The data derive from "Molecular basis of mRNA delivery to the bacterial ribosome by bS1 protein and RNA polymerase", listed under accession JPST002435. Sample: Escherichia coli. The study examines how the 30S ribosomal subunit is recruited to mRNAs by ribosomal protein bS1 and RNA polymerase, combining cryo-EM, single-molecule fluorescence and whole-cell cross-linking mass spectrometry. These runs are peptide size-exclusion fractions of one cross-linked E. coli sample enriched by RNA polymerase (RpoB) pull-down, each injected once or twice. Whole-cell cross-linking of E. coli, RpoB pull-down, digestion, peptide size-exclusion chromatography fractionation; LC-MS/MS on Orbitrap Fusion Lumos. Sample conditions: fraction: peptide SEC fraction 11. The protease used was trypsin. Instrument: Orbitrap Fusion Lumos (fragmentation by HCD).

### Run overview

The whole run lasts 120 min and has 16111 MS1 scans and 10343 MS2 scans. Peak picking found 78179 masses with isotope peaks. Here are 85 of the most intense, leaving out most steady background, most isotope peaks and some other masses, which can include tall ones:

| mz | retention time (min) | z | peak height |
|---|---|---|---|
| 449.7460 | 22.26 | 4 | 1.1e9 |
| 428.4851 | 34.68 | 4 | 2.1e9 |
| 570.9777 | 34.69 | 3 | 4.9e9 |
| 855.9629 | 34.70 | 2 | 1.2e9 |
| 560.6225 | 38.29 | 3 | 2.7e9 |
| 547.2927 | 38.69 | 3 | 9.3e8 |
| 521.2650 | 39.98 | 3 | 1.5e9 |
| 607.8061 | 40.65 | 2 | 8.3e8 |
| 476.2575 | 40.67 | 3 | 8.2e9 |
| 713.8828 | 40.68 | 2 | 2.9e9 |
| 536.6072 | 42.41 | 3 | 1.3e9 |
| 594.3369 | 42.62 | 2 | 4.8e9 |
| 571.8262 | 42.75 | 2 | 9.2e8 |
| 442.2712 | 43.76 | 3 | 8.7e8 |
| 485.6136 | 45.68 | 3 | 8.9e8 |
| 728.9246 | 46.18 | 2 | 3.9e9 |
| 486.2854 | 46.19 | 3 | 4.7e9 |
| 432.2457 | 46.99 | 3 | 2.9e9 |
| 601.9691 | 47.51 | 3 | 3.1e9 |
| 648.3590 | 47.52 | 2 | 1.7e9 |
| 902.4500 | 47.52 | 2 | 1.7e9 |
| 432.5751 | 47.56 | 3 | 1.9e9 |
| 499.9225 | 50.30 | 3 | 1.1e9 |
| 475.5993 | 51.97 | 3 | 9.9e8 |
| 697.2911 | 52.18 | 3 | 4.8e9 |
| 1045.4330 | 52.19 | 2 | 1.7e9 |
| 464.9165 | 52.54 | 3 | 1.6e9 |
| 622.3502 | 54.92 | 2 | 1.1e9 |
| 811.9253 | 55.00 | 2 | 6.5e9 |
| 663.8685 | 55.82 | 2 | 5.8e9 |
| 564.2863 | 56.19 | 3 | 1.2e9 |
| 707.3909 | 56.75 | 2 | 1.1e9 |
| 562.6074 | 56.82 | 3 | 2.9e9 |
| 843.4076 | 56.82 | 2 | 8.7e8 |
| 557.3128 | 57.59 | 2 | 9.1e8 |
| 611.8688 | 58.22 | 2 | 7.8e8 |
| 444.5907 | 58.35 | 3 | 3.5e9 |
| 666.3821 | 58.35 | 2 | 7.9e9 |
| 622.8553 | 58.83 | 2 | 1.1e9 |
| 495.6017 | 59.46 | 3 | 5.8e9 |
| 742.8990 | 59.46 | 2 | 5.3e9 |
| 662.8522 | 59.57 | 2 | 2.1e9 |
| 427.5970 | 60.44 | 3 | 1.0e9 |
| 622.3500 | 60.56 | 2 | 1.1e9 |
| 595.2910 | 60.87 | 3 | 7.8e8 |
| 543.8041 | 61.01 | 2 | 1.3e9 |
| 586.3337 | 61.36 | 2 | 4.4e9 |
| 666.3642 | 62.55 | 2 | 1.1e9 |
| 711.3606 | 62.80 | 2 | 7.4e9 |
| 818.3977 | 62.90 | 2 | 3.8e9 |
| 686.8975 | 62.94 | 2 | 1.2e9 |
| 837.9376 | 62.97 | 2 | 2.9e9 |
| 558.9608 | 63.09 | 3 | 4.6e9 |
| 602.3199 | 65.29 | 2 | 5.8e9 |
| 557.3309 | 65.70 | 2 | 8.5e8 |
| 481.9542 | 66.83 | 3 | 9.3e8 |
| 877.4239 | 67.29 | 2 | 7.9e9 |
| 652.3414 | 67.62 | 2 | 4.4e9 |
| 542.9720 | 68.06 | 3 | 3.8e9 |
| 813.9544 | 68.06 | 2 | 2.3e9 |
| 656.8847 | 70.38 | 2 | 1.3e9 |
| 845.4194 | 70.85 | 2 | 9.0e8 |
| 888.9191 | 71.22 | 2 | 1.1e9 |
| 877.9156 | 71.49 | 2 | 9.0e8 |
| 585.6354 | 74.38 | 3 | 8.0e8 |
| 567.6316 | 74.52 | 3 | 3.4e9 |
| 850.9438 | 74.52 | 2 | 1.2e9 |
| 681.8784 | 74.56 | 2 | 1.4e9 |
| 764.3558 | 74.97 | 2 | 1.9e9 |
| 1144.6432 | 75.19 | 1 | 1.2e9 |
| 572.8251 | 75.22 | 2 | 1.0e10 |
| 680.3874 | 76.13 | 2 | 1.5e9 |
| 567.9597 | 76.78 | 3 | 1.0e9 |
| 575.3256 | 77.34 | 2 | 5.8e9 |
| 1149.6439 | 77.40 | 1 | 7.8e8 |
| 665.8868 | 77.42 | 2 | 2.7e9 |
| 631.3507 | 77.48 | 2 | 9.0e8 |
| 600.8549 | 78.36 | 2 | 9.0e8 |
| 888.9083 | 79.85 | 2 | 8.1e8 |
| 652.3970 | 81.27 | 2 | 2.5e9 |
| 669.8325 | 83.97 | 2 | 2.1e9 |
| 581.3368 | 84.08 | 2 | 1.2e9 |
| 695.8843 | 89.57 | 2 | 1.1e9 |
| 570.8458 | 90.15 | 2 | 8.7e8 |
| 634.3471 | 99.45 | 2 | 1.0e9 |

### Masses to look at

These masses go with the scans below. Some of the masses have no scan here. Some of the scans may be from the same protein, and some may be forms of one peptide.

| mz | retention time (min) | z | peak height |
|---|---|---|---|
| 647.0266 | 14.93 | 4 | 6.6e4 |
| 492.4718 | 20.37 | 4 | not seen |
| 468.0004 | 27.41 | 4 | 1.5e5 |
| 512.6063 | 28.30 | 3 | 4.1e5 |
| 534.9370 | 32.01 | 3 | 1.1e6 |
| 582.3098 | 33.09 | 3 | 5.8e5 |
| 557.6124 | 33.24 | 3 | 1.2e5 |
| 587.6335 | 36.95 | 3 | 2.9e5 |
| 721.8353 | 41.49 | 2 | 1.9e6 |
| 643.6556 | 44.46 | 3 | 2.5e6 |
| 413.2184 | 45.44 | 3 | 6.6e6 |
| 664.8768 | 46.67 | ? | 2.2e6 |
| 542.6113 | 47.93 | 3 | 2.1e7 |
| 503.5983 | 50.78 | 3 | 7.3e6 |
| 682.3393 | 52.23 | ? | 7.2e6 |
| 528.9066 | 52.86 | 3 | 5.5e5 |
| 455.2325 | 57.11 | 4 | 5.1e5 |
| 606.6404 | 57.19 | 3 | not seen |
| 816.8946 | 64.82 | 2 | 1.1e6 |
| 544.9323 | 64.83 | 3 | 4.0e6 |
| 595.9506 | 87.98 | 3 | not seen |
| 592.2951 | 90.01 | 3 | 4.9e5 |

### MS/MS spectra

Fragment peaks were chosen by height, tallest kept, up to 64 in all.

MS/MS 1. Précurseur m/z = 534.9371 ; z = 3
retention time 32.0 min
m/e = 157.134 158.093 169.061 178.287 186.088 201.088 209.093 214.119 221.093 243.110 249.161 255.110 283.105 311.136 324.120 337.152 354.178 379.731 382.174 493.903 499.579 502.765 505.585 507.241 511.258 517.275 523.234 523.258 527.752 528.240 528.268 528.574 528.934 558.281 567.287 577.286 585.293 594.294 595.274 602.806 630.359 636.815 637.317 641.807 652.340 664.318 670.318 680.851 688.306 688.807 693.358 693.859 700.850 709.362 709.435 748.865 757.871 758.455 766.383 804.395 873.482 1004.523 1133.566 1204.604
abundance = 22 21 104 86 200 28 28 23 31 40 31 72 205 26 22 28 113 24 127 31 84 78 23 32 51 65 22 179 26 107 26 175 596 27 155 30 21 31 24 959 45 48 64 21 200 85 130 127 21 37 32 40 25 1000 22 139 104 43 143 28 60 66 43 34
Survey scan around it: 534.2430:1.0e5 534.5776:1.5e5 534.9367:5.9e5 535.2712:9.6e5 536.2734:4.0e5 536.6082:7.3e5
What it could be: {"ANGGVAEMDKINQQK": "99%"}
Identified fragments: a2 at 158.09 | b2-NH3 at 169.06 | b2 at 186.09 | internal AE at 201.09 | internal GGV at 214.12 | b3 at 243.11 | b4-NH3 at 283.11 | y6 2+ at 379.73 | b5-NH3 at 382.17 | y8 2+ at 502.77 | y14 3+ at 511.26 | y4 at 517.28 | p-H2O 3+ at 528.93 | y9-H2O 2+ at 558.28 | y9 2+ at 567.29 | y10-NH3 2+ at 594.29 | y10 2+ at 602.81 | y5 at 630.36 | y11 2+ at 652.34 | y12 2+ at 680.85 | y13-NH3 2+ at 700.85 | y13 2+ at 709.36 | y14-NH3 2+ at 757.87 | y6 at 758.46 | y14 2+ at 766.38 | y7 at 873.48 | y8 at 1004.52 | y9 at 1133.57 | y10 at 1204.60

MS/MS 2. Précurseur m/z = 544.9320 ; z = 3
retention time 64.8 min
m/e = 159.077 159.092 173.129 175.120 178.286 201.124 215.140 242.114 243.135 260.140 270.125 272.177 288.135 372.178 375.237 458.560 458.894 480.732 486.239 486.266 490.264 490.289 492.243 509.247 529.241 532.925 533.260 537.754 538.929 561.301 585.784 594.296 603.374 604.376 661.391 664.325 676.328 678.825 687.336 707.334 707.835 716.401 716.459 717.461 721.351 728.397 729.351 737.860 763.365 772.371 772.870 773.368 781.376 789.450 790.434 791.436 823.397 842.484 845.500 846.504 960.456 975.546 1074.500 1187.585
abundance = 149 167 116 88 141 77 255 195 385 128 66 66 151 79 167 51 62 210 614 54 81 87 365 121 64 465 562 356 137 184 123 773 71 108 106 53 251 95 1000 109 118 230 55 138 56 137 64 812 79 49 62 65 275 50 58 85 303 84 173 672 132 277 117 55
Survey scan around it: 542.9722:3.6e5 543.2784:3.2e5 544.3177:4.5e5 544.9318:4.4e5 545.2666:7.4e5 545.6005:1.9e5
What it could be: {"ASTWLNHFDADSLR": "99%"}
Identified fragments: b2 at 159.08 | Imm-W at 159.09 | internal SL-CO at 173.13 | y1 at 175.12 | internal SL at 201.12 | b3-H2O at 242.11 | internal TW-CO at 260.14 | internal TW-H2O at 270.13 | internal TW at 288.14 | y3 at 375.24 | y11 3+ at 458.56 | y11 3+ 13C at 458.89 | y8 2+ at 480.73 | y4 at 490.26 | y12 3+ at 492.24 | y9-NH3 2+ at 529.24 | y9 2+ at 537.75 | p-H2O 3+ at 538.93 | y5 at 561.30 | y10-NH3 2+ at 585.78 | y10 2+ at 594.30 | y6 at 676.33 | y11-NH3 2+ at 678.83 | y11 2+ at 687.34 | y12-NH3 2+ at 729.35 | y12 2+ at 737.86 | y13-H2O 2+ at 772.37 | y13-NH3 2+ at 772.87 | y13-NH3 2+ 13C at 773.37 | y13 2+ at 781.38 | y7 at 823.40 | y8 at 960.46 | y9 at 1074.50 | y10 at 1187.59

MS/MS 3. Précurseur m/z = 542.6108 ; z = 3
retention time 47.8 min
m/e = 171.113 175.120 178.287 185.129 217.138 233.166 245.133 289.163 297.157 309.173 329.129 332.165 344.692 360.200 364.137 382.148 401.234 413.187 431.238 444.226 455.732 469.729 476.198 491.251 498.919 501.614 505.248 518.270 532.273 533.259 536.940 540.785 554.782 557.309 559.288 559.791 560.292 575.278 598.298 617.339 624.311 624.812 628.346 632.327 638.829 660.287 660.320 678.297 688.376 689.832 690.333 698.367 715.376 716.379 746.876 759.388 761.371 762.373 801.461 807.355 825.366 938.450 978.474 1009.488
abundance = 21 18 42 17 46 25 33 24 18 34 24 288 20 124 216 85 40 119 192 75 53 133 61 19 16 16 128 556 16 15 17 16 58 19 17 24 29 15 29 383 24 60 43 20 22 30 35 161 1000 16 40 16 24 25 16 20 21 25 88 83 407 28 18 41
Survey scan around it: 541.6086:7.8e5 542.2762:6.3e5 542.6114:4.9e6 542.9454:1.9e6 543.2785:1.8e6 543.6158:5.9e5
What it could be: {"FDLAAVM(ox)GRTPEFR": "60%"}
Identified fragments: y1 at 175.12 | y8 2+ at 505.25 | b5 at 518.27 | p-NH3 3+ at 536.94 | y9 2+ at 554.78 | b6 at 617.34 | y8 at 1009.49

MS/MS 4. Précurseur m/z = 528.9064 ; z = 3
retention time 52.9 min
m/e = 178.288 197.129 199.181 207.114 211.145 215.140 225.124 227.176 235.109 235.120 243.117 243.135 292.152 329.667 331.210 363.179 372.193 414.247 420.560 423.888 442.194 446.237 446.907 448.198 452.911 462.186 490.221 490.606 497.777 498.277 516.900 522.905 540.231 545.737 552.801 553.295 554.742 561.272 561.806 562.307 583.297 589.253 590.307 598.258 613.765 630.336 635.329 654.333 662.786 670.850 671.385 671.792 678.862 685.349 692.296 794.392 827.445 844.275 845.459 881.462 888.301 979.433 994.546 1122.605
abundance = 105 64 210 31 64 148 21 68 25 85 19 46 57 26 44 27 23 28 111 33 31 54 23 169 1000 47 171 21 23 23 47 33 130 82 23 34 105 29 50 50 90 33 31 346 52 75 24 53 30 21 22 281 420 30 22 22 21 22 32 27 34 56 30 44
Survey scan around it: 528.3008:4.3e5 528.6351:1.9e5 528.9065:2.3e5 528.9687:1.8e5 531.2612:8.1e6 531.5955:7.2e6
What it could be: {"EIFSEN(deam)GFHSASMK": "60%"}
Identified fragments: a2 at 215.14 | b2-H2O at 225.12 | b2 at 243.14 | b3-H2O at 372.19 | y12 3+ at 448.20 | y9 2+ at 490.22 | p-H2O 3+ at 522.91 | y10-H2O 2+ at 545.74 | y10 2+ at 554.74 | y11-H2O 2+ at 589.25 | y11 2+ at 598.26 | y12-H2O 2+ at 662.79 | y12 2+ at 671.79 | y9 at 979.43

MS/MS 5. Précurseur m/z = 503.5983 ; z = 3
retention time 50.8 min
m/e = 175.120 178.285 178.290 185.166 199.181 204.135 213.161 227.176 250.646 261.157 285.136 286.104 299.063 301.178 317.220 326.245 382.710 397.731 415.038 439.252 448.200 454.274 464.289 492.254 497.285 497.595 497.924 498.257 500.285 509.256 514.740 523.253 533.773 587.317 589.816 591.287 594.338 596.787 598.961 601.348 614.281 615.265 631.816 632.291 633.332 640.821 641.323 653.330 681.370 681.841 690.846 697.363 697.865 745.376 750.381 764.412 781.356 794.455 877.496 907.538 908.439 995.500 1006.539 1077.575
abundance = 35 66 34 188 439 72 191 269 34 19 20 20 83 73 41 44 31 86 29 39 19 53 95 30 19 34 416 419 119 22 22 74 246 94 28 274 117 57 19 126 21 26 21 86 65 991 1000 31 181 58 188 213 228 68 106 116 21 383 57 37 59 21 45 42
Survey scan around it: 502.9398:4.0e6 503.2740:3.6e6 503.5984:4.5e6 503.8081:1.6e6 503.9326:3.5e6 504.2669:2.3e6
What it could be: {"KDSTAELYHFIGK": "99%"}
Identified fragments: y2 at 204.14 | y5 2+ at 301.18 | y3 at 317.22 | y6 2+ at 382.71 | y7 2+ at 439.25 | internal YHF at 448.20 | y4 at 464.29 | p-H2O 3+ at 497.60 | p-NH3 3+ at 497.92 | p-NH3 3+ 13C at 498.26 | b9-NH3 2+ at 514.74 | b9 2+ at 523.25 | y10 2+ at 589.82 | b10 2+ at 596.79 | y5 at 601.35 | b6-H2O at 614.28 | b6-NH3 at 615.27 | b6 at 632.29 | y11 2+ at 633.33 | b11 2+ at 653.33 | b12 2+ at 681.84 | y12 2+ at 690.85 | b7 at 745.38 | y6 at 764.41 | y7 at 877.50 | b8 at 908.44 | y8 at 1006.54 | y9 at 1077.58

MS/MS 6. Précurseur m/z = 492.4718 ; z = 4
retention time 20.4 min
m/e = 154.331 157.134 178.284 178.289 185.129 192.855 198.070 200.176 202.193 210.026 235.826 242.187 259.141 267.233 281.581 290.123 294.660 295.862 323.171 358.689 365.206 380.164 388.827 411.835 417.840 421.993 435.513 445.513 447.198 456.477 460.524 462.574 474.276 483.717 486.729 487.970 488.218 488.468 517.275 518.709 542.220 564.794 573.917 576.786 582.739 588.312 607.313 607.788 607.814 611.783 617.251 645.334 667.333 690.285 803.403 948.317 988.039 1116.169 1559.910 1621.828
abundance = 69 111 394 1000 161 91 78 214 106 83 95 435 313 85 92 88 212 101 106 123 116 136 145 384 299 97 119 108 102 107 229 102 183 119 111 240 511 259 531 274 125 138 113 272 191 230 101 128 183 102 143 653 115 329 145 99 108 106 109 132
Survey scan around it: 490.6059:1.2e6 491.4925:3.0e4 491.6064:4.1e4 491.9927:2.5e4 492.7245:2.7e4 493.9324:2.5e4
What it could be: {"C(cam)PFHQGGHDQSAGAGT(-h2o)TTR": "15%", "C(cam)PFHQGGHDQSAGAGTT(-h2o)TR": "15%", "C(cam)PFHQGGHDQSAGAGTTT(-h2o)R": "15%"}
Identified fragments for the leading candidate: y5 2+ at 259.14 | y6 2+ at 294.66 | y7 2+ at 323.17 | y8 2+ at 358.69 | b10 3+ at 388.83 | b11 3+ at 417.84 | b13 3+ at 460.52 | p-H2O 4+ at 487.97 | p-NH3 4+ at 488.22 | p-NH3 4+ 13C at 488.47 | y5 at 517.28 | b9 2+ at 518.71 | b4 at 542.22 | b10 2+ at 582.74 | y6 at 588.31 | y13-H2O 2+ at 611.78 | b11-H2O 2+ at 617.25 | y7 at 645.33 | b13 2+ at 690.29 | y9 at 803.40

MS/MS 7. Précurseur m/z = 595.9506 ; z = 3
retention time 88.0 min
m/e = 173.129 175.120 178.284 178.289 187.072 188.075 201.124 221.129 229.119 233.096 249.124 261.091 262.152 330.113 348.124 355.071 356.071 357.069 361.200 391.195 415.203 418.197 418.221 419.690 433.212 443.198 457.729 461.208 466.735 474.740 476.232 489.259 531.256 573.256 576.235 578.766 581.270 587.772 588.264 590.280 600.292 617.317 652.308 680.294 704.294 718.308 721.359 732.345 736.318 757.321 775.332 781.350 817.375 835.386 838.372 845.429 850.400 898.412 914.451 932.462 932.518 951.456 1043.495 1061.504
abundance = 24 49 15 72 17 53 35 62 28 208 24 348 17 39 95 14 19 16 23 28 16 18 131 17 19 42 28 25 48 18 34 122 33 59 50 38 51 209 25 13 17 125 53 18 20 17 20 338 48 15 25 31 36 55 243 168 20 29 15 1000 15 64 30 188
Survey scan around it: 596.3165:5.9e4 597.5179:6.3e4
What it could be: {"TFTDAAEVIGEAW(kyn)ESR": "90%"}
Identified fragments: y1 at 175.12 | a2 at 221.13 | b2 at 249.12 | y2 at 262.15 | y3 at 391.20 | y7 2+ at 419.69 | y8 2+ at 476.23 | y4 at 581.27 | y5 at 652.31 | b7-H2O at 718.31 | b7 at 736.32 | y6 at 781.35 | b8-H2O at 817.38 | b8 at 835.39 | y7 at 838.37 | y8 at 951.46

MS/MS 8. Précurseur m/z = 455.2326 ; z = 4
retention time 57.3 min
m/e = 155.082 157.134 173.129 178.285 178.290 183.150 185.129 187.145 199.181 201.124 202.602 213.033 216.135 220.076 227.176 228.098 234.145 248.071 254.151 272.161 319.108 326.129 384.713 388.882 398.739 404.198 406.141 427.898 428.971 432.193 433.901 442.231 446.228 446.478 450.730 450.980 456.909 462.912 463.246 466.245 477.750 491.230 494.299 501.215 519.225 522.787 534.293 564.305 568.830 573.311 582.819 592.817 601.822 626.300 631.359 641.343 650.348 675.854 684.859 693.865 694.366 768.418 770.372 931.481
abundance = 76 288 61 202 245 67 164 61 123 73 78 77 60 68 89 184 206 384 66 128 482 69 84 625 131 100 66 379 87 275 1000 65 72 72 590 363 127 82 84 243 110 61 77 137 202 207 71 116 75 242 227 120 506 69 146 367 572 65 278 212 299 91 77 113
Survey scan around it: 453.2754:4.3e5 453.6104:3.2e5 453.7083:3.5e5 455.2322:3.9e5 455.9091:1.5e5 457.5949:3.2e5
What it could be: {"SC(cam)AISPGTLYHHFISK": "99%"}
Identified fragments: internal PG at 155.08 | internal AI-CO at 157.13 | internal IS-CO at 173.13 | internal AI at 185.13 | internal IS at 201.12 | y2-H2O at 216.14 | a2 at 220.08 | y2 at 234.15 | b2 at 248.07 | internal AIS-H2O at 254.15 | internal AIS at 272.16 | b3 at 319.11 | y6 2+ at 384.71 | a4 at 404.20 | b4 at 432.19 | y11 3+ at 433.90 | p-H2O 4+ at 450.73 | p-NH3 4+ at 450.98 | y12 3+ at 462.91 | y12 3+ 13C at 463.25 | y7 2+ at 466.25 | b13 3+ at 491.23 | y4 at 494.30 | b5-H2O at 501.22 | b5 at 519.23 | y8 2+ at 522.79 | y9-H2O 2+ at 564.31 | y9 2+ at 573.31 | y10-H2O 2+ at 592.82 | y10 2+ at 601.82 | y5 at 631.36 | y11-H2O 2+ at 641.34 | y11 2+ at 650.35 | y12-H2O 2+ at 684.86 | y12 2+ at 693.87 | y12 2+ 13C at 694.37 | y6 at 768.42 | y7 at 931.48

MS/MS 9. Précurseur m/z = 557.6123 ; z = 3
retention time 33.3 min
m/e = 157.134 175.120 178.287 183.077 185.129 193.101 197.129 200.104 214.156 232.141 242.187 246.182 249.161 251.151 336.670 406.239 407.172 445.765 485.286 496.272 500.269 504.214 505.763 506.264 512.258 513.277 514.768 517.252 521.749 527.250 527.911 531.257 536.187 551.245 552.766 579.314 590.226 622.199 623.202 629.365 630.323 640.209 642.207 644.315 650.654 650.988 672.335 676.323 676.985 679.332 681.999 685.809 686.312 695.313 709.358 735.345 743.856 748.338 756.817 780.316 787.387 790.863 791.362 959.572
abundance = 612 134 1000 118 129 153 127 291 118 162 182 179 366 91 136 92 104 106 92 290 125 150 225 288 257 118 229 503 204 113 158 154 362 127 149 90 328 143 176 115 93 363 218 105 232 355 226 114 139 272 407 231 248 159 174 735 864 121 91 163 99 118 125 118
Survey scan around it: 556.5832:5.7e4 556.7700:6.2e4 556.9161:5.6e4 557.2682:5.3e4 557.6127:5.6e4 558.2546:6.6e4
What it could be: {"AIEAAEKGDMTELHR": "60%"}
Identified fragments: a2 at 157.13 | y1 at 175.12 | b2 at 185.13 | y12 2+ at 679.33 | y13-NH3 2+ at 735.35 | y13 2+ at 743.86

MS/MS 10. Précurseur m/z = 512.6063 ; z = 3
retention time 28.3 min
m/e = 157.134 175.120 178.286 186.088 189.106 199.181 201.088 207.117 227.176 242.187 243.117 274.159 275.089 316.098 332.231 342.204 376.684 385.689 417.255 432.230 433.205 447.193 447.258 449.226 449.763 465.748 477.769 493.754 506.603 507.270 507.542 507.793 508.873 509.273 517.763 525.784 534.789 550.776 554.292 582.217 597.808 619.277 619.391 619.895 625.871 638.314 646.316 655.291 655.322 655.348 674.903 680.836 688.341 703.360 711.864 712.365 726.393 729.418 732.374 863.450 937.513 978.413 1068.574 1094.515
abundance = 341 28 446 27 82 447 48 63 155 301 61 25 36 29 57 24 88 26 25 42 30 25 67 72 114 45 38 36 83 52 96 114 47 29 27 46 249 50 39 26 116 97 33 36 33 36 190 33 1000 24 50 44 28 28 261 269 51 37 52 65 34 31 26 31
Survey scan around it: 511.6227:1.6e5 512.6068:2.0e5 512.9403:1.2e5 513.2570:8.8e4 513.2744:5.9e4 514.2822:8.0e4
What it could be: {"IIDSMIHAAHN(deam)GKK": "98%"}
Identified fragments: a2 at 199.18 | b2 at 227.18 | y3 at 332.23 | b3 at 342.20 | y8 2+ at 432.23 | internal IDSM at 447.19 | y4 at 447.26 | p-H2O 3+ at 506.60 | y10 2+ at 554.29 | y11 2+ at 597.81 | y12-H2O 2+ at 646.32 | y12 2+ at 655.32 | y6 at 655.35 | y13 2+ at 711.86 | y13 2+ 13C at 712.37 | y7 at 726.39 | y8 at 863.45

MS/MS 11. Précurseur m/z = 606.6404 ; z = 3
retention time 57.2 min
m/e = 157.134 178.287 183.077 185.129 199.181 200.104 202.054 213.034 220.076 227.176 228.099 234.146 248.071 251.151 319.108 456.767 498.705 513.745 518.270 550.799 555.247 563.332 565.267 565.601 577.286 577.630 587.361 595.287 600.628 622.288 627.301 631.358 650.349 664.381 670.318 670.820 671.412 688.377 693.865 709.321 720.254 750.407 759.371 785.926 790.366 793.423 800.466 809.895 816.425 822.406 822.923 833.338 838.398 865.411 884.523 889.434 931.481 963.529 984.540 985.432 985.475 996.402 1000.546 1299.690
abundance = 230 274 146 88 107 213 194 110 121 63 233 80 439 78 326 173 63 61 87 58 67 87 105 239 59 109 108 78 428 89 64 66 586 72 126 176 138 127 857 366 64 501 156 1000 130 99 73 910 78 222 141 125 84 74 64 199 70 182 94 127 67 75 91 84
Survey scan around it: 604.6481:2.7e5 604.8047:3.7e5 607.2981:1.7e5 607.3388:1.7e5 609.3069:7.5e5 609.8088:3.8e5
Same neutral mass as scan 8, at another charge and at about the same time. Shared peaks include that scan's b2, b3, y2, y5, y7, y11 2+ and y12 2+.
What it could be: {"SC(cam)AISPGTLYHHFISK": "90%"}
Identified fragments: a2 at 220.08 | y2 at 234.15 | b2 at 248.07 | b3 at 319.11 | y15 3+ at 577.63 | y5 at 631.36 | y11 2+ at 650.35 | y12 2+ at 693.87 | y13 2+ at 750.41 | y14 2+ at 785.93 | y7 at 931.48 | y11 at 1299.69

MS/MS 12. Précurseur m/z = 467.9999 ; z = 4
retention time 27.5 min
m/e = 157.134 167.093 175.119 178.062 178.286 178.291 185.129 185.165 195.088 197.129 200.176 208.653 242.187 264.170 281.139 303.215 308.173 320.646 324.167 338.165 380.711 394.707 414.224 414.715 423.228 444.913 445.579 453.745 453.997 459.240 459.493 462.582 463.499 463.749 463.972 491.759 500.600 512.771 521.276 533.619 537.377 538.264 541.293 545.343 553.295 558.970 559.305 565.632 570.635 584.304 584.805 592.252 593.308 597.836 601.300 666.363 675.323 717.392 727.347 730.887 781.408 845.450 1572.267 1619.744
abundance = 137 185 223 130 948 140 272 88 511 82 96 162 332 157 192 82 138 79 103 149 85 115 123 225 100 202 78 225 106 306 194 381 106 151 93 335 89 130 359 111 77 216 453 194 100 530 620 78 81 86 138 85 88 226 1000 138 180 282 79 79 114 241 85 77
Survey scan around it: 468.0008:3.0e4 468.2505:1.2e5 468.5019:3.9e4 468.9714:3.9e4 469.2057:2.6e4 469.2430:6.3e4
What it could be: {"GHLTEHIVHQGDELKR": "99%"}
Identified fragments: a2 at 167.09 | y1 at 175.12 | b2 at 195.09 | y3 2+ at 208.65 | internal LK at 242.19 | y4-H2O 2+ at 264.17 | y2 at 303.22 | b3 at 308.17 | b6 2+ at 338.17 | b7 2+ at 394.71 | y7-H2O 2+ at 414.22 | y7-NH3 2+ at 414.72 | y7 2+ at 423.23 | y15 4+ at 453.75 | y15 4+ 13C at 454.00 | p-H2O 4+ at 463.50 | p-NH3 4+ at 463.75 | y8 2+ at 491.76 | b9 2+ at 512.77 | y13 3+ at 521.28 | b5 at 538.26 | y9 2+ at 541.29 | y4 at 545.34 | y14 3+ at 558.97 | y14 3+ 13C at 559.31 | b15 3+ at 565.63 | y10 2+ at 597.84 | y11 2+ at 666.36 | b6 at 675.32 | y6 at 717.39 | b13 2+ at 727.35 | y12 2+ at 730.89 | y13 2+ at 781.41 | y7 at 845.45

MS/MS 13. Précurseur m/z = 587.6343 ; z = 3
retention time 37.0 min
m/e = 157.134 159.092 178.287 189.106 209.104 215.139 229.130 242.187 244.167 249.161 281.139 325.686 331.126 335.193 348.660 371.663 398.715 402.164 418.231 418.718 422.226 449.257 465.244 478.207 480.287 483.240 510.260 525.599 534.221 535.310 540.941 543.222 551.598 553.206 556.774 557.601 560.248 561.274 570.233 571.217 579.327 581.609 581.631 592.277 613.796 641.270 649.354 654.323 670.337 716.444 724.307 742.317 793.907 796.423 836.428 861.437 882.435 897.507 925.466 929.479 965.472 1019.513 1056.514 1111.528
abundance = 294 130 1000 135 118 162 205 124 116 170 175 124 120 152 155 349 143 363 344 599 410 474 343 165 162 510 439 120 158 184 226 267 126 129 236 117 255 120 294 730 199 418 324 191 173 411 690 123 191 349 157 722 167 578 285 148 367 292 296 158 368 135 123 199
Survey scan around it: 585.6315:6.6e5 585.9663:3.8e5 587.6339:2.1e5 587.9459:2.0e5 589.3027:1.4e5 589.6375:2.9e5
What it could be: {"KAHEIAGEEFNLSSTK": "99%"}
Identified fragments: b6 2+ at 325.69 | y3 at 335.19 | y7 2+ at 398.72 | b8 2+ at 418.72 | y4 at 422.23 | b9 2+ at 483.24 | y5 at 535.31 | b10 2+ at 556.77 | b5 at 579.33 | p-H2O 3+ at 581.63 | b11 2+ at 613.80 | y6 at 649.35 | b12 2+ at 670.34 | y7 at 796.42 | b8 at 836.43 | y8 at 925.47 | b9 at 965.47 | y10 at 1111.53

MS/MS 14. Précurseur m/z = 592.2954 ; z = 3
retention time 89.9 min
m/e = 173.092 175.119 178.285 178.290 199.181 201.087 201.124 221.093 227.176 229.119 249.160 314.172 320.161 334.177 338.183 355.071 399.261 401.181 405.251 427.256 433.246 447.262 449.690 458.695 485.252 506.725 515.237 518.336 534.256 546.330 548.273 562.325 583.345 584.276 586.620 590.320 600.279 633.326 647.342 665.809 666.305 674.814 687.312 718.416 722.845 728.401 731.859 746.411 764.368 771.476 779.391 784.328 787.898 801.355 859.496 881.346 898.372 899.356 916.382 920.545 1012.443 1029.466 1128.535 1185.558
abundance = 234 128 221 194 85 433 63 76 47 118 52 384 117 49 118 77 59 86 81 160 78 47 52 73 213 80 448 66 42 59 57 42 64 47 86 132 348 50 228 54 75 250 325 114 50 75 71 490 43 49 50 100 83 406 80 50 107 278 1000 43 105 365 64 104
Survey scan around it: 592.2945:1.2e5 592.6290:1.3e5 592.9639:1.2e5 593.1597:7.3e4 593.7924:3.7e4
What it could be: {"AELLYGVIDNSDFYR": "99%"}
Identified fragments: a2 at 173.09 | y1 at 175.12 | internal LL-CO at 199.18 | b2 at 201.09 | internal ID-CO at 201.12 | internal YG at 221.09 | internal LL at 227.18 | internal ID at 229.12 | b3 at 314.17 | internal YGV at 320.16 | internal LYG at 334.18 | y2 at 338.18 | a4 at 399.26 | y6 2+ at 401.18 | b4 at 427.26 | internal LYGV at 433.25 | internal LLYG at 447.26 | y7-H2O 2+ at 449.69 | y7 2+ at 458.70 | y3 at 485.25 | y8-NH3 2+ at 506.73 | y8 2+ at 515.24 | a5 at 562.33 | y10-H2O 2+ at 584.28 | p-NH3 3+ at 586.62 | b5 at 590.32 | y4 at 600.28 | b6 at 647.34 | y11-H2O 2+ at 665.81 | y11-NH3 2+ at 666.31 | y11 2+ at 674.81 | y5 at 687.31 | a7 at 718.42 | y12-NH3 2+ at 722.85 | b7-H2O at 728.40 | b7 at 746.41 | y13-NH3 2+ at 779.39 | y6-NH3 at 784.33 | y13 2+ at 787.90 | y6 at 801.36 | b8 at 859.50 | y7-H2O at 898.37 | y7-NH3 at 899.36 | y7 at 916.38 | y8-NH3 at 1012.44 | y8 at 1029.47 | y9 at 1128.54 | y10 at 1185.56

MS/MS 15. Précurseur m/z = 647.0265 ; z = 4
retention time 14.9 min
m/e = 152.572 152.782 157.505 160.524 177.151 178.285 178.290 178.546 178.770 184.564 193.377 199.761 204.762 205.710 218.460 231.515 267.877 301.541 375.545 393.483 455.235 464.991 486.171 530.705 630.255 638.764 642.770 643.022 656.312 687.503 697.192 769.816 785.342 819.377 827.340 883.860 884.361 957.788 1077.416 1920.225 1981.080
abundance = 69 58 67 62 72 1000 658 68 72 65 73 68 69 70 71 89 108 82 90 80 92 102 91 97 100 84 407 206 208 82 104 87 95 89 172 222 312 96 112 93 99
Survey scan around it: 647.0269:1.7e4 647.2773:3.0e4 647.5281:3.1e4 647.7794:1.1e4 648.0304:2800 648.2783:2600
What it could be: {"HNEANGEENRDGTNNNYSNNHGK": "60%"}
Identified fragments: y4 at 455.24 | p-NH3 4+ at 642.77 | p-NH3 4+ 13C at 643.02 | y6 at 656.31 | b14 2+ at 769.82 | y7 at 819.38 | b16 2+ at 883.86 | b16 2+ 13C at 884.36

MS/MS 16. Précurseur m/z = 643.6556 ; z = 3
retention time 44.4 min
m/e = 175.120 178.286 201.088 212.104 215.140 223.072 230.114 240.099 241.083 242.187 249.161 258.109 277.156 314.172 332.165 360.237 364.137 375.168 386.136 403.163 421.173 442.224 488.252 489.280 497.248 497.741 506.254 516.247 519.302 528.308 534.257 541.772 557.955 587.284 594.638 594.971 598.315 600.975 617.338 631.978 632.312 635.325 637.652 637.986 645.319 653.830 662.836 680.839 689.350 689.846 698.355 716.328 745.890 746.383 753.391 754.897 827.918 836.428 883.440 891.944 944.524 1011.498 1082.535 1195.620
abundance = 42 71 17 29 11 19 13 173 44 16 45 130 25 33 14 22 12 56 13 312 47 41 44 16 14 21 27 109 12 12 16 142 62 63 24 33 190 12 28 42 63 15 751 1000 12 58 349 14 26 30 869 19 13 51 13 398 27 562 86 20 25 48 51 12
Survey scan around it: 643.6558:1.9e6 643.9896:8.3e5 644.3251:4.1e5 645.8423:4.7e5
What it could be: {"EQYLAELAQHEQEGKR": "99%"}
Identified fragments: y1 at 175.12 | internal AE at 201.09 | a2 at 230.11 | b2-H2O at 240.10 | b2-NH3 at 241.08 | internal YL-CO at 249.16 | b2 at 258.11 | internal YL at 277.16 | internal LAE at 314.17 | y3 at 360.24 | b3-H2O at 403.16 | b3 at 421.17 | y7 2+ at 442.22 | y4 at 489.28 | y8-H2O 2+ at 497.25 | y8-NH3 2+ at 497.74 | y8 2+ at 506.25 | b4-H2O at 516.25 | b4 at 534.26 | y9 2+ at 541.77 | y14 3+ at 557.96 | b5-H2O at 587.28 | y10 2+ at 598.32 | y5 at 617.34 | p-H2O 3+ at 637.65 | p-NH3 3+ at 637.99 | y11-H2O 2+ at 653.83 | y11 2+ at 662.84 | y12-H2O 2+ at 689.35 | y12-NH3 2+ at 689.85 | y12 2+ at 698.36 | b6-H2O at 716.33 | y13-H2O 2+ at 745.89 | y6 at 746.38 | y13 2+ at 754.90 | y14-NH3 2+ at 827.92 | y14 2+ at 836.43 | y7 at 883.44 | y15-NH3 2+ at 891.94 | y8 at 1011.50 | y9 at 1082.54 | y10 at 1195.62

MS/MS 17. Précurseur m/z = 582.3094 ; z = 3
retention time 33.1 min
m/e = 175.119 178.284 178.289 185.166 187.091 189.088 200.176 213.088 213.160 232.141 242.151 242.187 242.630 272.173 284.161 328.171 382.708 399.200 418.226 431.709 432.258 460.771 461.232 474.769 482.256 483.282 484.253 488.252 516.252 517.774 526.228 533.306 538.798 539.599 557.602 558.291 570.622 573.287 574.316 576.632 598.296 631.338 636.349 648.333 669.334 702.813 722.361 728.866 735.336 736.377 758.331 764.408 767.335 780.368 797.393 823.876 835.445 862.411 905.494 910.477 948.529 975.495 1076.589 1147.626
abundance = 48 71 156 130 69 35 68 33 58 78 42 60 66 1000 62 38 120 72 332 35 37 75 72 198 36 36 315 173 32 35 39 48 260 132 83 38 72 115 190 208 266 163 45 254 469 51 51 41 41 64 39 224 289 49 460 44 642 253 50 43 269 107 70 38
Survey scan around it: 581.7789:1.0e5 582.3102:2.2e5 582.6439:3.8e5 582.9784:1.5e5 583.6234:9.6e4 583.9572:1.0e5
What it could be: {"IVAHGSAQALQANPDPR": "99%"}
Identified fragments: y1 at 175.12 | a2 at 185.17 | internal PD at 213.09 | b2 at 213.16 | internal LQ at 242.15 | y4 2+ at 242.63 | y2 at 272.17 | b8 2+ at 382.71 | y7 2+ at 399.20 | b9 2+ at 418.23 | b10 2+ at 474.77 | y9-H2O 2+ at 482.26 | y4 at 484.25 | b11 2+ at 538.80 | b12 2+ at 574.32 | p-NH3 3+ at 576.63 | y5 at 598.30 | b13 2+ at 631.34 | b7 at 636.35 | y6 at 669.33 | y14-H2O 2+ at 722.36 | b15-NH3 2+ at 728.87 | b8 at 764.41 | y7-NH3 at 780.37 | y7 at 797.39 | b9 at 835.45 | y8 at 910.48 | b10 at 948.53 | b11 at 1076.59 | b12 at 1147.63

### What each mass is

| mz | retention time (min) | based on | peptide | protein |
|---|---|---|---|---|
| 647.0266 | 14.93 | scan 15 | HNEANGEENRDGTNNNYSNNHGK (uncertain) | glgX, if the peptide is right |
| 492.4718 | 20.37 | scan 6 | C(cam)PFHQGGHDQSAGAGT(-h2o)TTR (only a guess) | katG1 (or a close relative), if the peptide is right |
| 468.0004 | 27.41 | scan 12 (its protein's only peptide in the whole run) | GHLTEHIVHQGDELKR | rcnR (rests on one peptide) |
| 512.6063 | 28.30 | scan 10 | IIDSMIHAAHN(deam)GKK | ppk |
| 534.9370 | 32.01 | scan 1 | ANGGVAEMDKINQQK | serC |
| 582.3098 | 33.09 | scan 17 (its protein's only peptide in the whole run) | IVAHGSAQALQANPDPR | mlaF (rests on one peptide) |
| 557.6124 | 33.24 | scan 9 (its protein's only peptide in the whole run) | AIEAAEKGDMTELHR (uncertain) | ydiU (or a close relative), if the peptide is right (rests on one peptide) |
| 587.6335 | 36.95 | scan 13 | KAHEIAGEEFNLSSTK | polA |
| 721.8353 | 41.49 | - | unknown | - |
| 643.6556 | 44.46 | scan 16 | EQYLAELAQHEQEGKR | yeaO |
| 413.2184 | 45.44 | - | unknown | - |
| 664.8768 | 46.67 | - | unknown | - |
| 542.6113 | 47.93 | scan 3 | FDLAAVM(ox)GRTPEFR (uncertain) | glgX, if the peptide is right |
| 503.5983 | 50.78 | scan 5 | KDSTAELYHFIGK | metG |
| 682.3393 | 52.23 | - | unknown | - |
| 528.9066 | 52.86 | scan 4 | EIFSEN(deam)GFHSASMK (uncertain) | uidR, if the peptide is right |
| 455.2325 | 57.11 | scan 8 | SC(cam)AISPGTLYHHFISK | uidR |
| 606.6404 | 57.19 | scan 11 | SC(cam)AISPGTLYHHFISK | uidR |
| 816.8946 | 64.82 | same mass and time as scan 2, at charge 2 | ASTWLNHFDADSLR | metG |
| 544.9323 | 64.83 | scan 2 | ASTWLNHFDADSLR | metG |
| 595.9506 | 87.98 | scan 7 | TFTDAAEVIGEAW(kyn)ESR | metG |
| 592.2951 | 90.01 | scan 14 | AELLYGVIDNSDFYR | serC |

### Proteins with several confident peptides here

- Scans 1 and 14: 2 peptides of Phosphoserine aminotransferase (serC, Q8XEA7). These scans cover residues 258-287 of its 362 residues.
- Scans 2, 5 and 7: 3 peptides of Methionine--tRNA ligase (metG, P00959). These scans cover residues 284-296, 344-357 and 421-436 of its 677 residues.